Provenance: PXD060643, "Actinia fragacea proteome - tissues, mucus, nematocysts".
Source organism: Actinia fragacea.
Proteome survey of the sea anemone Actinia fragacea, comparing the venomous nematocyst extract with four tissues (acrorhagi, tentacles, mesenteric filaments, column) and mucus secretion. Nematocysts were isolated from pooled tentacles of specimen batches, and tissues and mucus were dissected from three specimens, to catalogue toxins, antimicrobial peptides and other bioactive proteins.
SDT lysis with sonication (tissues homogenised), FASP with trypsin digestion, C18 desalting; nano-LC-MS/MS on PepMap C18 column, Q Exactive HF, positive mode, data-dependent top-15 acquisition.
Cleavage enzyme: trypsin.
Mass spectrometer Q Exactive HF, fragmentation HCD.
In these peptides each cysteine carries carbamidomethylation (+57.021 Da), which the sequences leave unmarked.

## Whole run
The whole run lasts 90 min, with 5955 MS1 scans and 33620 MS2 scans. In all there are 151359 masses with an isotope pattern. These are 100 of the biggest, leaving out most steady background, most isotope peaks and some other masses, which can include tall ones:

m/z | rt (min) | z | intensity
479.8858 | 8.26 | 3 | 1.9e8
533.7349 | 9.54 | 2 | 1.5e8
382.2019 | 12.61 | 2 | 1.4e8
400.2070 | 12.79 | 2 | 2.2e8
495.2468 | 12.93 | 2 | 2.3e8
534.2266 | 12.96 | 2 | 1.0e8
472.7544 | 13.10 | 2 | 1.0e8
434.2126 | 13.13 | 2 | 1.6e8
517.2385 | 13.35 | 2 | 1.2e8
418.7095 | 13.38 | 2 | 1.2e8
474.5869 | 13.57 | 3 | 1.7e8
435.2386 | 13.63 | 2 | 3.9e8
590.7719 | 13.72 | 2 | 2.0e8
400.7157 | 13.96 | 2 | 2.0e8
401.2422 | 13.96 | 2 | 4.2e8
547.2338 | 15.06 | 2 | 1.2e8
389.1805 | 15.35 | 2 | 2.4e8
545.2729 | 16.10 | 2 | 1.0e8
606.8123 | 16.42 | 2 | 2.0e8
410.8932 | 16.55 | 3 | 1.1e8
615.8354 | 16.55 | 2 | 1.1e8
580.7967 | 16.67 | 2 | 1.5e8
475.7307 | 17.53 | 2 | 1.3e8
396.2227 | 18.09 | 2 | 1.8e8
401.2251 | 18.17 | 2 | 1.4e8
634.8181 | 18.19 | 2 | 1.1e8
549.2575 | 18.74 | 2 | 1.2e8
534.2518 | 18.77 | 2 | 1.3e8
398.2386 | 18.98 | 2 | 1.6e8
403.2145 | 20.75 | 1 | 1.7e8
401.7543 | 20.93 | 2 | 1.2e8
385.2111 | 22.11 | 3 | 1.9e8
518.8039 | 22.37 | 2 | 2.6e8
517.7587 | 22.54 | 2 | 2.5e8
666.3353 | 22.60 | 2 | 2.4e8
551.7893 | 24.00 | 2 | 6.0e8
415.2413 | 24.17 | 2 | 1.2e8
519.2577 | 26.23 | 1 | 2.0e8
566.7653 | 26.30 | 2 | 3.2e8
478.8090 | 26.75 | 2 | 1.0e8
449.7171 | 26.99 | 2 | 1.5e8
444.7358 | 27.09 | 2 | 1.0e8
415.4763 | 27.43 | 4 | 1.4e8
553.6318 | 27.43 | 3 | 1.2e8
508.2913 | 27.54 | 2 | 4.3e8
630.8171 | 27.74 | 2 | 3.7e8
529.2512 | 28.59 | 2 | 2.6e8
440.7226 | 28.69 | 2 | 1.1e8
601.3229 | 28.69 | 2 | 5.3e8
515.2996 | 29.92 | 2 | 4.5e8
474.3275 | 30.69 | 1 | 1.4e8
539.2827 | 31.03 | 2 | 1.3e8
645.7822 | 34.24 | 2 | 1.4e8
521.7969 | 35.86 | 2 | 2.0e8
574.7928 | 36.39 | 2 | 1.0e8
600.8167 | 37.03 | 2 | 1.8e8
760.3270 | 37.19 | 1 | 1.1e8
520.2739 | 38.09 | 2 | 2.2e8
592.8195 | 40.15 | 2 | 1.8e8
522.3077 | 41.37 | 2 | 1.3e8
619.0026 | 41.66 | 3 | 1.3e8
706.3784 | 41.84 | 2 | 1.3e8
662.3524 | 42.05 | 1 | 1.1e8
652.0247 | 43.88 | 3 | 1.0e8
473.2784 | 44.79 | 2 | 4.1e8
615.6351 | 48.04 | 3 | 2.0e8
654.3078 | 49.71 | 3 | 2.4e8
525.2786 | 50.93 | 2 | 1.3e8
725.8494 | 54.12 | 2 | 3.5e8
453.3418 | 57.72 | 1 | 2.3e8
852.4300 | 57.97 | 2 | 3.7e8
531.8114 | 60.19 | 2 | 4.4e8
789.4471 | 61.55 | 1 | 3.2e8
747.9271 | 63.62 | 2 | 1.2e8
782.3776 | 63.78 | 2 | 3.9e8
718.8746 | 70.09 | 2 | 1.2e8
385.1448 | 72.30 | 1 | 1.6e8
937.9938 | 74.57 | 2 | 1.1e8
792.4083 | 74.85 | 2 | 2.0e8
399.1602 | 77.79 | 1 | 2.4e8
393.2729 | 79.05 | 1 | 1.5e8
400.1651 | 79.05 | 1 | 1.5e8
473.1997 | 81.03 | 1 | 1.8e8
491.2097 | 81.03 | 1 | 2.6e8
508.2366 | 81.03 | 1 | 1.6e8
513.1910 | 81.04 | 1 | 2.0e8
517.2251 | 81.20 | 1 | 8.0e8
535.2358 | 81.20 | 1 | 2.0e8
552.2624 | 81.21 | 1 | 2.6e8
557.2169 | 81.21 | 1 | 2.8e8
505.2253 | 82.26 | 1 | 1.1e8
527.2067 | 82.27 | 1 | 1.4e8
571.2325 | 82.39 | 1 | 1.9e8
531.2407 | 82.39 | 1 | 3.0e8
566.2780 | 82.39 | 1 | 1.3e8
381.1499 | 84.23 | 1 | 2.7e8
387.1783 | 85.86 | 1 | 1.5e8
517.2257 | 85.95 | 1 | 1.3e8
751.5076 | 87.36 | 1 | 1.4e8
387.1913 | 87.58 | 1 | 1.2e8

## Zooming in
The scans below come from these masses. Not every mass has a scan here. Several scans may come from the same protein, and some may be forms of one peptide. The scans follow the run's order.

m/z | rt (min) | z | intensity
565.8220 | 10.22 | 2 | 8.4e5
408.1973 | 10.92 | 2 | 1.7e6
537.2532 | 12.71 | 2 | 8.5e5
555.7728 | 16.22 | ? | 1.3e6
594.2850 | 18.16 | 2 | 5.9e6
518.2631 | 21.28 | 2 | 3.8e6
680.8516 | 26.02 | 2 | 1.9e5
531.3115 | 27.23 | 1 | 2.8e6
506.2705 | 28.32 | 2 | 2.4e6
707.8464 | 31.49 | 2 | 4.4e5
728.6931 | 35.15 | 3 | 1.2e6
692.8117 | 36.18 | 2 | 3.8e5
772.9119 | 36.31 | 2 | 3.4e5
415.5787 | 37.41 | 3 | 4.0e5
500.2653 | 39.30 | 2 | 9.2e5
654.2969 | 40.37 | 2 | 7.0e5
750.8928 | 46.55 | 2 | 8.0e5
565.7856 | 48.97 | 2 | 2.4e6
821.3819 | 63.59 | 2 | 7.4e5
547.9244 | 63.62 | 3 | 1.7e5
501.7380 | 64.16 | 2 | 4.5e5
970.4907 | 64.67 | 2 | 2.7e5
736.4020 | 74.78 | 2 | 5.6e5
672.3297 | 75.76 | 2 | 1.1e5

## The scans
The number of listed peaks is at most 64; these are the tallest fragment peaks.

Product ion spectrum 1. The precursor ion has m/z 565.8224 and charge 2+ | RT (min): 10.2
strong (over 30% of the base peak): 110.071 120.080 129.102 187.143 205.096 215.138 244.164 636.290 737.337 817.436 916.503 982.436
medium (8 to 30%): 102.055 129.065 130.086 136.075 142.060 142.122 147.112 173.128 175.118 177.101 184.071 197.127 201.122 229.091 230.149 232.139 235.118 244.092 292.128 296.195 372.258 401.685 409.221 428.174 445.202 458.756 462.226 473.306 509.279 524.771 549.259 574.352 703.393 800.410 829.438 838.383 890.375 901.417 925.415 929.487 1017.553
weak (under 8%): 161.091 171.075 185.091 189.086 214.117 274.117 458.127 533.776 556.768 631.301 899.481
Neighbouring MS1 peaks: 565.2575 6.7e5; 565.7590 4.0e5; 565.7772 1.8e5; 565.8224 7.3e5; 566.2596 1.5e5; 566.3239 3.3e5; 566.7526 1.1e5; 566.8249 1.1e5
Assignments: no assignments
Suggested sequence: no confident match

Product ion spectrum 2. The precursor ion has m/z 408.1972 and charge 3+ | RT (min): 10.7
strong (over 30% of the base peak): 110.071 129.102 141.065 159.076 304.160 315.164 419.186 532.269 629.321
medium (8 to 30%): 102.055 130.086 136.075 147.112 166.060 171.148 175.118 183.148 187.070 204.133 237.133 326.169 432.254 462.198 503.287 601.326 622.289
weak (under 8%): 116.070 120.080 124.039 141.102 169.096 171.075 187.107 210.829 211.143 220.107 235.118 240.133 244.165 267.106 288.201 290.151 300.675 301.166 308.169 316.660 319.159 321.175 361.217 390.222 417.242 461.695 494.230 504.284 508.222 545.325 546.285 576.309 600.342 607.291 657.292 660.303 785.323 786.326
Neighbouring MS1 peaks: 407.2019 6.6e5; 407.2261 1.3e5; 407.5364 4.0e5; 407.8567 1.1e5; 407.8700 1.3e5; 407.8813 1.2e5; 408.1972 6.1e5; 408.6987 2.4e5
Assignments: no assignments
Suggested sequence: no confident match

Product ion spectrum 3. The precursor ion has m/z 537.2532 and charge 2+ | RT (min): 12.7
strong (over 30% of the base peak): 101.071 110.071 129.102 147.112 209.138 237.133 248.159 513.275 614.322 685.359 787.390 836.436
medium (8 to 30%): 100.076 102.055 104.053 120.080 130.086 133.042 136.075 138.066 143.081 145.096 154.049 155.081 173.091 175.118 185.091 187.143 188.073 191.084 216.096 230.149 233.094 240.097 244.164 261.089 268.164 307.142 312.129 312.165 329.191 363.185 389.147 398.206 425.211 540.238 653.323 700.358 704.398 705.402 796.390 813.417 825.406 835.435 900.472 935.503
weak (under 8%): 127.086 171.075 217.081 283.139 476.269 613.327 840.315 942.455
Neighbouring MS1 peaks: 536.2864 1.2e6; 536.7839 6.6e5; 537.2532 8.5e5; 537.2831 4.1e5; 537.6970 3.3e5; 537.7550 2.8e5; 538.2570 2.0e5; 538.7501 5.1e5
Assignments:
mz,ion
101.071,imm Q
102.055,imm E
104.053,imm M
175.118,y1
233.094,a2
261.089,b2
312.165,y3-17
329.191,y3
389.147,b3
398.206,y8-18^2+
513.275,y5
614.322,y6
685.359,y7
796.390,y8-17
813.417,y8
942.455,y9
Suggested sequence: MEQATPSPGR (confidence 99%)
Source protein: SH3 domain-containing kinase-binding protein 1-like (LOC116303942, A0A6P8IQS6, Actinia tenebrosa)

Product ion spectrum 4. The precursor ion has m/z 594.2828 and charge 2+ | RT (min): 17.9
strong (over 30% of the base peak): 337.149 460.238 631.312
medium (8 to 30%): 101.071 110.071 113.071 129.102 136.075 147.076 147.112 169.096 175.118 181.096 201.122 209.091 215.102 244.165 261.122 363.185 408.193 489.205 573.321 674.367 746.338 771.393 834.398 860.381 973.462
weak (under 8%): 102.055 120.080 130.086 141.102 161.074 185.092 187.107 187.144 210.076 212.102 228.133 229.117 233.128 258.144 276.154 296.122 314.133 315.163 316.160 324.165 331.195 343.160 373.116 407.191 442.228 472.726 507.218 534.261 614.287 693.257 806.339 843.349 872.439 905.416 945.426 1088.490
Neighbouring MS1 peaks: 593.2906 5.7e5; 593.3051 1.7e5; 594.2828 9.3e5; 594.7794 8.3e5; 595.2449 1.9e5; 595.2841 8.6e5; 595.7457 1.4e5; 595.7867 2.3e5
Assignments:
mz,ion
175.118,y1
187.107,a2
215.102,b2
316.160,y6^2+
343.160,int(DIN)
442.228,b4
534.261,y5
614.287,y6-17
631.312,y6
746.338,y7
843.349,y8-17
860.381,y8
973.462,y9
1088.490,y10
Suggested sequence: VDINDPNSASR (confidence 99%)
Source protein: Myelin transcription factor 1-like protein (LOC116295369, A0A6P8HUE4, Actinia tenebrosa)

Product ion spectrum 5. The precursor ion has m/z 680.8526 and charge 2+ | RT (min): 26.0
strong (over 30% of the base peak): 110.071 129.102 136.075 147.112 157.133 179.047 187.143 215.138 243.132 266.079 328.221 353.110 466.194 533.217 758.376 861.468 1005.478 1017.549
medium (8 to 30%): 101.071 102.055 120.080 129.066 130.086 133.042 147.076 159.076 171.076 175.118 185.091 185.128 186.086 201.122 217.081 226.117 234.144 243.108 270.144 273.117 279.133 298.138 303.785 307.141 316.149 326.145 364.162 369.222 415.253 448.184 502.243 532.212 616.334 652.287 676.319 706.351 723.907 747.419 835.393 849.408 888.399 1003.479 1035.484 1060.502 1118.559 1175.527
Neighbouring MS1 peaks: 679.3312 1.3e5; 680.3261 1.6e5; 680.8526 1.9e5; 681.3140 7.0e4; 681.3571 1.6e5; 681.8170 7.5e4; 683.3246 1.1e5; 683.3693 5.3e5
Assignments:
mz,ion
102.055,imm E
129.102,y1-18
130.086,y1-17
147.112,y1
159.076,b2
234.144,y2
273.117,b3
326.145,b4-18
747.419,y7
861.468,y8
1017.549,y10
Suggested sequence: ASNAGVNATEVISK (confidence 90%)
Source protein: T-complex protein 1 subunit theta (LOC116290694, A0A6P8HB09, Actinia tenebrosa)

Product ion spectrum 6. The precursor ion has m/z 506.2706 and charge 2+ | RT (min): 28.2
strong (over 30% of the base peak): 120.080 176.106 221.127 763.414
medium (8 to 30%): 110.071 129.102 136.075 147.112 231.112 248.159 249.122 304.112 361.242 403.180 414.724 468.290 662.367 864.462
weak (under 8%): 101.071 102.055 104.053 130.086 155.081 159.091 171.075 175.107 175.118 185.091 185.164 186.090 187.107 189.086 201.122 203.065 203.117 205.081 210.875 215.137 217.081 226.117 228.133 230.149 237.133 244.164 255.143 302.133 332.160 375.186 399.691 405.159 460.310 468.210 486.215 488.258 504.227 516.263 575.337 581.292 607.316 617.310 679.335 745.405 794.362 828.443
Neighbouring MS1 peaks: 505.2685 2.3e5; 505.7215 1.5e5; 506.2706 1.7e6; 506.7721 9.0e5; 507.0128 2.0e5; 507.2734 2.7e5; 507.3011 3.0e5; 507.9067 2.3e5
Assignments:
mz,ion
120.080,imm F
129.102,y1-18
130.086,y1-17
147.112,y1
171.075,int(TS-18)
189.086,int(TS)
203.065,int(SD)
215.137,int(IT)
221.127,a2
230.149,y2-18
231.112,b2-18
248.159,y2
249.122,b2
302.133,int(SDV)
304.112,int(TSD)
332.160,b3-18
361.242,y3
403.180,int(TSDV)
405.159,int(TTSD)
460.310,y4
575.337,y5
662.367,y6
745.405,y7-18
763.414,y7
864.462,y8
Suggested sequence: FTTSDVITK (confidence 99%)
Source protein: Protein CDV3 homolog (LOC116291778, A0A6P8HQD0, Actinia tenebrosa)

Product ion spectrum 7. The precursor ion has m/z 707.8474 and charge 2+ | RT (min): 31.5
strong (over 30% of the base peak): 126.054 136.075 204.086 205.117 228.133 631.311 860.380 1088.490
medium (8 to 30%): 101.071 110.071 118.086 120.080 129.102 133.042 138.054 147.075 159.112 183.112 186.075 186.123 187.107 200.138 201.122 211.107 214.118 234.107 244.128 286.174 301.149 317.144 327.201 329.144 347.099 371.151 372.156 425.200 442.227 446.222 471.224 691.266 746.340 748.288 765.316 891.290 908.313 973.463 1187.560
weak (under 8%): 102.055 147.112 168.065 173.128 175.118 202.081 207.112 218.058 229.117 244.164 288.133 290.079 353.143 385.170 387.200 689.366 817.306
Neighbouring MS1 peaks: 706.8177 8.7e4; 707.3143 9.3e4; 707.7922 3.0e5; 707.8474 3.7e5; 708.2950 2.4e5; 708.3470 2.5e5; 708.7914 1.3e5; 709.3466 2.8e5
Relative to scan 4, this peptide measures about 227.13 Da heavier. The peaks in common include scan 4's y1, y6, y7, y8, y9 and y10. Shifted by that mass: that scan's b2 to 442.227 (b4 here).
Assignments:
mz,ion
175.118,y1
200.138,a2
211.107,b2-17
228.133,b2
327.201,b3
329.144,int(NVD)
425.200,b4-17
442.227,b4
631.311,y6
746.340,y7
860.380,y8
973.463,y9
1088.490,y10
1187.560,y11
Suggested sequence: LNVDINDPNSASR (confidence 99%)
Source protein: Myelin transcription factor 1-like protein (LOC116295369, A0A6P8HUE4, Actinia tenebrosa)

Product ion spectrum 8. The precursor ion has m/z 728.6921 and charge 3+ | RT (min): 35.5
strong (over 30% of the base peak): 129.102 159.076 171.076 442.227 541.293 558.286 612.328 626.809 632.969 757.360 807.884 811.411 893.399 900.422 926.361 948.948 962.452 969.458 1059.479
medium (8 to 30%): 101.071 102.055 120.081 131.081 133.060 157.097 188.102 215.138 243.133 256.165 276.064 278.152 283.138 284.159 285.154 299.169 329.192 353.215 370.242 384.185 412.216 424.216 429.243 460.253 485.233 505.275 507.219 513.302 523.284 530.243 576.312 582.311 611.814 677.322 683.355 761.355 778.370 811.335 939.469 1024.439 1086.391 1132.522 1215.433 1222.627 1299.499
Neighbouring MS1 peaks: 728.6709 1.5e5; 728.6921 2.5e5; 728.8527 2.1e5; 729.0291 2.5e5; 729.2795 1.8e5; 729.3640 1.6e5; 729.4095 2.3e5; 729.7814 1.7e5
Assignments: no assignments
Suggested sequence: unknown

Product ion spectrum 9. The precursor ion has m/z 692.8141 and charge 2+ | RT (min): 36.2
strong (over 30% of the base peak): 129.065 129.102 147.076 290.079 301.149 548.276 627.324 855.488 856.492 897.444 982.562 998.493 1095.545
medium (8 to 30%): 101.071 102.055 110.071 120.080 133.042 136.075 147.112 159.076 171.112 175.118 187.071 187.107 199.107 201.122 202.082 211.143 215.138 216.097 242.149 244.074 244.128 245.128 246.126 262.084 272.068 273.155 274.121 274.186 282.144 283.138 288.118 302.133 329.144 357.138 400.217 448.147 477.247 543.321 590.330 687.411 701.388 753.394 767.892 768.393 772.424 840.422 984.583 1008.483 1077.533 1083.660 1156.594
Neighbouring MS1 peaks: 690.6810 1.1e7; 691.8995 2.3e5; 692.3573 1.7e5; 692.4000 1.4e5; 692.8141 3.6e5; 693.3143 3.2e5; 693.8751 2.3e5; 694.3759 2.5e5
Assignments:
mz,ion
102.055,a1
129.102,y1-18
133.042,imm C(cam)
136.075,imm Y
147.112,y1
262.084,a2
272.068,b2-18
290.079,b2
477.247,y4
548.276,y10^2+
590.330,y5
753.394,y6
840.422,y7
897.444,y8
998.493,y9
1077.533,y10-18
1095.545,y10
Suggested sequence: ECPTGSYICGLK (confidence 99%)
Source protein: Vitelline membrane outer layer protein 1-like isoform X1 (LOC116292775, A0A6P8HHY5, Actinia tenebrosa)

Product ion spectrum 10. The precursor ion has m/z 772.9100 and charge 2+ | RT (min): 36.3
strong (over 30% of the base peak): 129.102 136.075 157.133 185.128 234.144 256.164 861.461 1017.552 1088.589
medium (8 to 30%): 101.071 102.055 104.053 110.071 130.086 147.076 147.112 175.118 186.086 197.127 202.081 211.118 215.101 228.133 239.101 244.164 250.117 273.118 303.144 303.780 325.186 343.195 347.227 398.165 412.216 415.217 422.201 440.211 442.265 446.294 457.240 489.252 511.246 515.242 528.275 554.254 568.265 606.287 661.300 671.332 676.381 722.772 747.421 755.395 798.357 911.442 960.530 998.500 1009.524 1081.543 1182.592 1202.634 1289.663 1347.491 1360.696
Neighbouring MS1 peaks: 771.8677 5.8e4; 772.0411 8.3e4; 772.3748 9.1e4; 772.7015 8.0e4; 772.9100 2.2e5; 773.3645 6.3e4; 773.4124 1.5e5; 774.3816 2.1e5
Relative to scan 5, this peptide measures about 184.11 Da heavier. The peaks in common include that scan's y1, y2, y7, y8 and y10. Moved by the same mass: scan 5's b2 to 343.195 (b4 here), b3 to 457.240 (b5 here).
Assignments:
mz,ion
102.055,imm E
129.102,y1-18
130.086,y1-17
147.112,y1
157.133,a2
185.128,b2
186.086,int(NA)
202.081,int(SN)
228.133,int(AGV)
234.144,y2
256.164,b3
273.118,int(ASN)
325.186,b4-18
343.195,b4
347.227,y3
440.211,b5-17
446.294,y4
457.240,b5
511.246,b6-17
528.275,b6
568.265,b7-17
676.381,y6
747.421,y7
861.461,y8
960.530,y9
1017.552,y10
1088.589,y11
1202.634,y12
1289.663,y13
1360.696,y14
Suggested sequence: ALASNAGVNATEVISK (confidence 90%)
Source protein: T-complex protein 1 subunit theta (LOC116290694, A0A6P8HB09, Actinia tenebrosa)

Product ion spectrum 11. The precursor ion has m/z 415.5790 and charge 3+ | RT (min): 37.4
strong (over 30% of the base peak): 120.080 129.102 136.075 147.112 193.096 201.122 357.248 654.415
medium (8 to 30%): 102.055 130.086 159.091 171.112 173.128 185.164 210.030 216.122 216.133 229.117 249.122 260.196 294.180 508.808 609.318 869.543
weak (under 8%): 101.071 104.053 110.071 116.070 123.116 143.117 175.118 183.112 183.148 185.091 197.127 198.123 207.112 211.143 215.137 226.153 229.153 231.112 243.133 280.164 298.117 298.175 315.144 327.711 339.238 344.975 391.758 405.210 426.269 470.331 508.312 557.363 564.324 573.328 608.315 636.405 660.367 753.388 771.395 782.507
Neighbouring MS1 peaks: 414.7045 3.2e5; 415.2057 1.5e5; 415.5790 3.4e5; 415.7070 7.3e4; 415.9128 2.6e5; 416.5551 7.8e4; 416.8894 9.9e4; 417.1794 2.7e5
Assignments:
mz,ion
102.055,imm E
120.080,imm F
129.102,y1-18
130.086,y1-17
147.112,y1
183.148,int(LP-28)
185.091,int(PS)
198.123,int(SK-18)
201.122,a2
211.143,int(LP)
216.133,int(SK)
226.153,int(KP)
229.117,b2
260.196,y2
280.164,int(PSL-18)
298.175,int(PSL)
327.711,y6^2+
339.238,y3-18
357.248,y3
391.758,y7^2+
426.269,y8-18^2+
470.331,y4
508.312,int(PSLPL)
508.808,y9^2+
557.363,y5
564.324,y10-18^2+
573.328,y10^2+
636.405,y6-18
654.415,y6
782.507,y7
869.543,y8
Suggested sequence: VEFSKPSLPLK (confidence 99%)
Source protein: SH3 domain-containing kinase-binding protein 1-like (LOC116303942, A0A6P8IQS6, Actinia tenebrosa)

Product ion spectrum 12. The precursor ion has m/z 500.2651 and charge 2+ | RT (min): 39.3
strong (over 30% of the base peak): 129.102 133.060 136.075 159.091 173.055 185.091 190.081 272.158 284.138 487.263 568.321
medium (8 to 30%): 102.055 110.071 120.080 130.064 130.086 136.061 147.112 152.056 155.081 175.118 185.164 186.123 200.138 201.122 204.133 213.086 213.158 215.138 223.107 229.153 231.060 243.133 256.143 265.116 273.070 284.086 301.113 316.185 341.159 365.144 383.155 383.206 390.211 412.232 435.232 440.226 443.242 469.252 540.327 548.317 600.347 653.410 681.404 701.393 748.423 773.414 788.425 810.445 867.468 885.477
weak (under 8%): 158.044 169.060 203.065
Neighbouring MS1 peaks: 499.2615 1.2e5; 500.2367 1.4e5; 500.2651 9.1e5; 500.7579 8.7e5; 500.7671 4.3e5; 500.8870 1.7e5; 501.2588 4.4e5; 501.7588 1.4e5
Assignments:
mz,ion
102.055,imm E
133.060,y1
159.091,imm W
173.055,y2-17
186.123,b2
190.081,y2
301.113,y3-18
341.159,int(GPW)
383.206,int(PWV)
440.226,int(GPWV)
469.252,b4
540.327,a5
568.321,b5
653.410,a6
681.404,b6
810.445,b7
867.468,b8
Suggested sequence: KGPWVLEGN (confidence 99%)
Source protein: Uncharacterized protein LOC116302857 (LOC116302857, A0A6P8IM76, Actinia tenebrosa)

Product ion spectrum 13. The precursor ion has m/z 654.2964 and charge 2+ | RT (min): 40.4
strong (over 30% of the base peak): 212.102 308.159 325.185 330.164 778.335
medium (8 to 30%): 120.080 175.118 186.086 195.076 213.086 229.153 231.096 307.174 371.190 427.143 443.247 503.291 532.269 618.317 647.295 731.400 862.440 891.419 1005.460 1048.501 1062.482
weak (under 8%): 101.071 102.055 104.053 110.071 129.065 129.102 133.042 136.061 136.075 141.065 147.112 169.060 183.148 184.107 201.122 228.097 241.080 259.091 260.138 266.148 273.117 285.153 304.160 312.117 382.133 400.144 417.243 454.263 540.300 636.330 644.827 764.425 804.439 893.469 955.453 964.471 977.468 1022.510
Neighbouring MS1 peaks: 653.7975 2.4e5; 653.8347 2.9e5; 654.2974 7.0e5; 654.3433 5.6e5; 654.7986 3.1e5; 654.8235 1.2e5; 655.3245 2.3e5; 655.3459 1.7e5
Assignments:
mz,ion
102.055,imm E
104.053,imm M
175.118,y1
228.097,b3-18
304.160,y2
400.144,b5-17
417.243,y3
532.269,y4
647.295,y5
778.335,y6
891.419,y7
1005.460,y8
1062.482,y9
Suggested sequence: GSTGNIMDDIER (confidence 99%)
Source protein: T-complex protein 1 subunit theta (LOC116290694, A0A6P8HB09, Actinia tenebrosa)

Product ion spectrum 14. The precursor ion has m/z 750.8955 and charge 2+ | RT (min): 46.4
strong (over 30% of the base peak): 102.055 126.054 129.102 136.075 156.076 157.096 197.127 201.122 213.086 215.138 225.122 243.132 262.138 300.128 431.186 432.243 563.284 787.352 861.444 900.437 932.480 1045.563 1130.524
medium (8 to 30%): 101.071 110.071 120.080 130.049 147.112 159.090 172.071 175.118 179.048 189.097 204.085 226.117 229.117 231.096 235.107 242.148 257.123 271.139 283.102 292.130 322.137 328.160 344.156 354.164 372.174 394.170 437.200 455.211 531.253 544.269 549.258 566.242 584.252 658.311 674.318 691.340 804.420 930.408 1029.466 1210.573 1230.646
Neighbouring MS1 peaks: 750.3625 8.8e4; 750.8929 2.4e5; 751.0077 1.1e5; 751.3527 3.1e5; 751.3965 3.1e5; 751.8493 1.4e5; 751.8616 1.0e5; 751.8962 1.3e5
Assignments:
mz,ion
101.071,imm Q
129.102,a2
147.112,y1
157.096,b2
242.148,int(LAG)
262.138,y2
271.139,b3
300.128,int(NGQ)
328.160,b4
432.243,y4
563.284,y5
674.318,y6-17
691.340,y6
804.420,y7
861.444,y8
932.480,y9
1045.563,y10
1230.646,y12
Suggested sequence: GVNGQLAGIQMGIDK (confidence 99%)
Source protein: Uncharacterized protein LOC116302857 (LOC116302857, A0A6P8IM76, Actinia tenebrosa)

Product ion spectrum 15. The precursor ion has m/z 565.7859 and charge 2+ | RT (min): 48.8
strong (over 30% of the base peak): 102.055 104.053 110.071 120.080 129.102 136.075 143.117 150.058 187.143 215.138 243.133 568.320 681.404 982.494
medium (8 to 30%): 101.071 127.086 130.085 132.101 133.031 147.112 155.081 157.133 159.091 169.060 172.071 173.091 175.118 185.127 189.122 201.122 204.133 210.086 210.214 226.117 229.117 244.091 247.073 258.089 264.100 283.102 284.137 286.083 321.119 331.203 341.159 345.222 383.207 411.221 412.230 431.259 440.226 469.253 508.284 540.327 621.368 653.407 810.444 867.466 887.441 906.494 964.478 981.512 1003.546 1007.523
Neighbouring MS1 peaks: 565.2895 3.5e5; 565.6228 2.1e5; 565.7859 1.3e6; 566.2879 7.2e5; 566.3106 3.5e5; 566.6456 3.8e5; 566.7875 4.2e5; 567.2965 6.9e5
Compared with scan 12, the neutral mass is about 131.04 Da heavier. Recurring here: that scan's b4, b5, b6, b7 and b8. Shifted by that mass: scan 12's y1 to 264.100 (y2 here), y2 to 321.119 (y3 here).
Assignments:
mz,ion
102.055,imm E
104.053,imm M
150.058,y1
159.091,imm W
247.073,y2-17
264.100,y2
321.119,y3
341.159,int(GPW)
383.207,int(PWV)
440.226,int(GPWV)
469.253,b4
540.327,a5
568.320,b5
653.407,a6
681.404,b6
810.444,b7
867.466,b8
964.478,b9-17
981.512,b9
Suggested sequence: KGPWVLEGNM (confidence 99%)
Source protein: Uncharacterized protein LOC116302857 (LOC116302857, A0A6P8IM76, Actinia tenebrosa)

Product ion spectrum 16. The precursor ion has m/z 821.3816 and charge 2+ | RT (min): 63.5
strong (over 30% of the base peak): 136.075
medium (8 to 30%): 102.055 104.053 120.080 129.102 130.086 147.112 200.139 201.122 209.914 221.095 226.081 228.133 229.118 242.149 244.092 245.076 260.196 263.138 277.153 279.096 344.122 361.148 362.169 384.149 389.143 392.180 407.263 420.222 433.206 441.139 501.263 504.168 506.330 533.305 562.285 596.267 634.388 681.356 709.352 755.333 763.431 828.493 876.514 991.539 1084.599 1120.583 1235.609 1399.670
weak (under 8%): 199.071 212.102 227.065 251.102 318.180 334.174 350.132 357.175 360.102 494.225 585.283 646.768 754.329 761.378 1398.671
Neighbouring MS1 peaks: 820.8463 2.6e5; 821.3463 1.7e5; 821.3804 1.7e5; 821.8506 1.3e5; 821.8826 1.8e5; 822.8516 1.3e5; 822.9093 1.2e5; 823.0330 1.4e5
Assignments:
mz,ion
102.055,a1
120.080,imm F
129.102,y1-18
130.086,y1-17
136.075,imm Y
147.112,y1
200.139,int(QV-28)
201.122,int(DI-28)
226.081,b2-18
227.065,b2-17
228.133,int(QV)
229.118,int(DI)
244.092,b2
245.076,int(DE)
251.102,int(YD-28)
260.196,y2
279.096,int(YD)
357.175,int(EQV)
360.102,int(DED)
389.143,b3-18
407.263,y3
504.168,b4-18
506.330,y4
634.388,y5
763.431,y6
876.514,y7
991.539,y8
1120.583,y9
1235.609,y10
1398.671,y11
1399.670,y11 13C
Suggested sequence: ENYDEDIEQVFIK (confidence 99%)
Source protein: Myelin transcription factor 1-like protein (LOC116295369, A0A6P8HUE4, Actinia tenebrosa)

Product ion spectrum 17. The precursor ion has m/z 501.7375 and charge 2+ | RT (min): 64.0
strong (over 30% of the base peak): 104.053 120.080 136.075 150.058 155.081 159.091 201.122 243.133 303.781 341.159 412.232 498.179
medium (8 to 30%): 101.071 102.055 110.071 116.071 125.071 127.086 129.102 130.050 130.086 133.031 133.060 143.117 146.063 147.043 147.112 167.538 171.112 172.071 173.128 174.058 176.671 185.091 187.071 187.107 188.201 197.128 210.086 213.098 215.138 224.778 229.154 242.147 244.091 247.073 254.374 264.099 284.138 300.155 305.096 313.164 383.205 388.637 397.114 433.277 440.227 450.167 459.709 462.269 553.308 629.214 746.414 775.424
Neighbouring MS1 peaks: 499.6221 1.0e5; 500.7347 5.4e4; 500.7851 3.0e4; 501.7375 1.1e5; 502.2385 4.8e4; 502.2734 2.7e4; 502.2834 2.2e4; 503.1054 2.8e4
Compared with scan 15, this peptide measures about 128.10 Da lighter. The peaks in common include scan 15's y1 and y2. Shifted by that mass: scan 15's b4 to 341.159 (b3 here), b5 to 440.227 (b4 here), b6 to 553.308 (b5 here).
Assignments:
mz,ion
102.055,imm E
104.053,imm M
127.086,a2
150.058,y1
155.081,b2
159.091,imm W
247.073,y2-17
264.099,y2
300.155,int(LEG)
313.164,a3
341.159,b3
383.205,int(PWV)
412.232,a4
440.227,b4
450.167,y4
553.308,b5
Suggested sequence: GPWVLEGNM (confidence 99%)
Source protein: Uncharacterized protein LOC116302857 (LOC116302857, A0A6P8IM76, Actinia tenebrosa)

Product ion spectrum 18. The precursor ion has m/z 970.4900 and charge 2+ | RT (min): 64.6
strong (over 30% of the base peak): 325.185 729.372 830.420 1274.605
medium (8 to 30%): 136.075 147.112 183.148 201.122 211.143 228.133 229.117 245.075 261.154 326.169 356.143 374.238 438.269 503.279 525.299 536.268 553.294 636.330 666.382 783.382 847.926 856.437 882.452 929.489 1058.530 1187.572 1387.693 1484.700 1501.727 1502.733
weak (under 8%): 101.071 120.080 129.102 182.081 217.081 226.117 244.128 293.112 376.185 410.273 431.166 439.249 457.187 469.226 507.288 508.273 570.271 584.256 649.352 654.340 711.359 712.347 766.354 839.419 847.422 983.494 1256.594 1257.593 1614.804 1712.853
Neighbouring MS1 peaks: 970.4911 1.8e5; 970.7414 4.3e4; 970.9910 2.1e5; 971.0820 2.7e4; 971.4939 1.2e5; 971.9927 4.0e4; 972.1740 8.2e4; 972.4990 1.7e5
Assignments:
mz,ion
129.102,y1-18
147.112,y1
183.148,int(LP-28)
201.122,a2
211.143,int(LP)
217.081,int(SE)
228.133,int(LN)
229.117,b2
244.128,y2-17
261.154,y2
325.185,int(PLN)
326.169,b3
356.143,int(PEE)
374.238,y3
438.269,int(LPLN)
439.249,b4
457.187,int(TPEE)
469.226,int(PEEI)
503.279,y4
525.299,a5
536.268,b5-17
553.294,b5
649.352,b6-17
654.340,int(PLNLSE)
666.382,b6
711.359,y6-18
712.347,y6-17
729.372,y6
830.420,y7
847.926,y15-17^2+
856.437,y15^2+
882.452,b8
929.489,y8
1058.530,y9
1187.572,y10
1256.594,y11-18
1257.593,y11-18 13C
1274.605,y11
1387.693,y12
1484.700,y13-17
1501.727,y13
1502.733,y13 13C
1614.804,y14
Suggested sequence: DLPLNLSEEVTPEEINK (confidence 99%)
Source protein: MICOS complex subunit MIC19-like (LOC116301445, A0A6P8IIK0, Actinia tenebrosa)

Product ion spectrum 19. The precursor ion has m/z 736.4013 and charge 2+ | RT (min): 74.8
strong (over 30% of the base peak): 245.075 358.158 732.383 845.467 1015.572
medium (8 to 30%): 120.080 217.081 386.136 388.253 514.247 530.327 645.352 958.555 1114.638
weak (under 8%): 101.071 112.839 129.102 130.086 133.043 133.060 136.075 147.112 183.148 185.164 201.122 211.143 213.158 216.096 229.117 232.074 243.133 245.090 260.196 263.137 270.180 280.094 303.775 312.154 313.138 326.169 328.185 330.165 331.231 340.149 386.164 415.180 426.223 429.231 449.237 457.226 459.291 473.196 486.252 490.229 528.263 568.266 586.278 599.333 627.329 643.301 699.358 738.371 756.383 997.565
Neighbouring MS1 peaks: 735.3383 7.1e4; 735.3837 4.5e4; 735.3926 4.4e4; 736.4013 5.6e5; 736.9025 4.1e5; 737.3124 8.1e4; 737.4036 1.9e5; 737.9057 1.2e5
Assignments:
mz,ion
129.102,y1-18
130.086,y1-17
147.112,y1
185.164,int(LV-28)
201.122,int(LS)
213.158,int(LV)
217.081,a2
243.133,int(EL)
245.075,b2
260.196,y2
270.180,int(LVG)
330.165,a3
331.231,y3
340.149,b3-18
358.158,b3
388.253,y4
429.231,a4
457.226,b4
459.291,y5
486.252,a5
514.247,b5
530.327,y6
599.333,a6
627.329,b6
645.352,y7
732.383,y8
845.467,y9
958.555,y10
997.565,y11-18
1015.572,y11
1114.638,y12
Suggested sequence: DELVGILSDAAGALK (confidence 99%)
Source protein: Cilia- and flagella-associated protein 157 (LOC116304014, A0A6P8IRC1, Actinia tenebrosa)

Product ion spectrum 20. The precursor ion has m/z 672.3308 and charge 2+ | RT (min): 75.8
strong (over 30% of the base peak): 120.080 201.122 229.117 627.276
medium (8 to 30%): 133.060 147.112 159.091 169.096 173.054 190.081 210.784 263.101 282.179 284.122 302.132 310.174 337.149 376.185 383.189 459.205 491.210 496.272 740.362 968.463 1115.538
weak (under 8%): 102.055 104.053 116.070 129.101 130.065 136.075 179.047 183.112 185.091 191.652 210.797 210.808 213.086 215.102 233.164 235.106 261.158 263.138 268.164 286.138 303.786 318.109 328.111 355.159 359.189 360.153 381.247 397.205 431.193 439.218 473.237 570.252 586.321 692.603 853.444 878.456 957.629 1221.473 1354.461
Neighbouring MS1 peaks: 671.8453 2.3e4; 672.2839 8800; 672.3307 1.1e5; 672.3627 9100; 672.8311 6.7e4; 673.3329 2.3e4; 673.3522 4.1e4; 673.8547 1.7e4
Assignments:
mz,ion
102.055,imm E
104.053,imm M
120.080,imm F
129.101,y1-18
136.075,imm Y
147.112,y1
201.122,a2
229.117,b2
233.164,int(IF-28)
235.106,int(FD-28)
261.158,int(IF)
263.101,int(FD)
310.174,y2
318.109,int(GME)
376.185,b3
431.193,int(IGME)
439.218,y3
491.210,b4
570.252,y4
627.276,y5
740.362,y6
853.444,y7
968.463,y8
1115.538,y9
Suggested sequence: DIFDIIGMEYK (confidence 99%)
Source protein: DNA polymerase (LOC116302550, A0A6P8IMZ5, Actinia tenebrosa)

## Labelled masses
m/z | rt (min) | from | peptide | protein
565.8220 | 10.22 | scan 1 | unknown | -
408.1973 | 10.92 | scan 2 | unknown | -
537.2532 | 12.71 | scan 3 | MEQATPSPGR | SH3 domain-containing kinase-binding protein 1-like (A0A6P8IQS6)
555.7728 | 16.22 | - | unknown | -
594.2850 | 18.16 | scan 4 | VDINDPNSASR | Myelin transcription factor 1-like protein (A0A6P8HUE4)
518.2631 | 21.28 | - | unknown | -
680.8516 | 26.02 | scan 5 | ASNAGVNATEVISK | T-complex protein 1 subunit theta (A0A6P8HB09)
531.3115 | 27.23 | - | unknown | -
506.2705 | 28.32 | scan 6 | FTTSDVITK | Protein CDV3 homolog (A0A6P8HQD0)
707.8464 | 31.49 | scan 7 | LNVDINDPNSASR | Myelin transcription factor 1-like protein (A0A6P8HUE4)
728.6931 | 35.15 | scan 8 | unknown | -
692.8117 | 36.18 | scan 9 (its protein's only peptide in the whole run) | ECPTGSYICGLK | Vitelline membrane outer layer protein 1-like isoform X1 (A0A6P8HHY5) (rests on one peptide)
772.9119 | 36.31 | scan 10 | ALASNAGVNATEVISK | T-complex protein 1 subunit theta (A0A6P8HB09)
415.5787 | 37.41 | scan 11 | VEFSKPSLPLK | SH3 domain-containing kinase-binding protein 1-like (A0A6P8IQS6)
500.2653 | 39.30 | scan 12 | KGPWVLEGN | Uncharacterized protein LOC116302857 (A0A6P8IM76)
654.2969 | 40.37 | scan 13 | GSTGNIMDDIER | T-complex protein 1 subunit theta (A0A6P8HB09)
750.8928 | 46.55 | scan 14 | GVNGQLAGIQMGIDK | Uncharacterized protein LOC116302857 (A0A6P8IM76)
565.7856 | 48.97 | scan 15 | KGPWVLEGNM | Uncharacterized protein LOC116302857 (A0A6P8IM76)
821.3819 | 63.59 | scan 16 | ENYDEDIEQVFIK | Myelin transcription factor 1-like protein (A0A6P8HUE4)
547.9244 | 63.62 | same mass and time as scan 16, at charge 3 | ENYDEDIEQVFIK | Myelin transcription factor 1-like protein (A0A6P8HUE4)
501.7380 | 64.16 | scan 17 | GPWVLEGNM | Uncharacterized protein LOC116302857 (A0A6P8IM76)
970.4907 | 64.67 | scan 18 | DLPLNLSEEVTPEEINK | MICOS complex subunit MIC19-like (A0A6P8IIK0)
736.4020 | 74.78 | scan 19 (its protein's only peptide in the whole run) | DELVGILSDAAGALK | Cilia- and flagella-associated protein 157 (A0A6P8IRC1) (rests on one peptide)
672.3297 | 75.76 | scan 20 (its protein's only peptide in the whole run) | DIFDIIGMEYK | DNA polymerase (A0A6P8IMZ5) (rests on one peptide)

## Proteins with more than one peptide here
- Scans 3 and 11: 2 peptides of SH3 domain-containing kinase-binding protein 1-like (LOC116303942, A0A6P8IQS6, Actinia tenebrosa). These scans cover residues 54-64 and 215-224 of its 351 residues.
- Scans 4, 7 and 16: 3 peptides of Myelin transcription factor 1-like protein (LOC116295369, A0A6P8HUE4, Actinia tenebrosa). These scans cover residues 59-71 and 122-134 of its 221 residues.
- Scans 5, 10 and 13: 3 peptides of T-complex protein 1 subunit theta (LOC116290694, A0A6P8HB09, Actinia tenebrosa). These scans cover residues 378-389 and 450-465 of its 543 residues.
- Scans 12, 14, 15 and 17: 4 peptides of Uncharacterized protein LOC116302857 (LOC116302857, A0A6P8IM76, Actinia tenebrosa). These scans cover residues 82-96 and 103-112 of its 265 residues.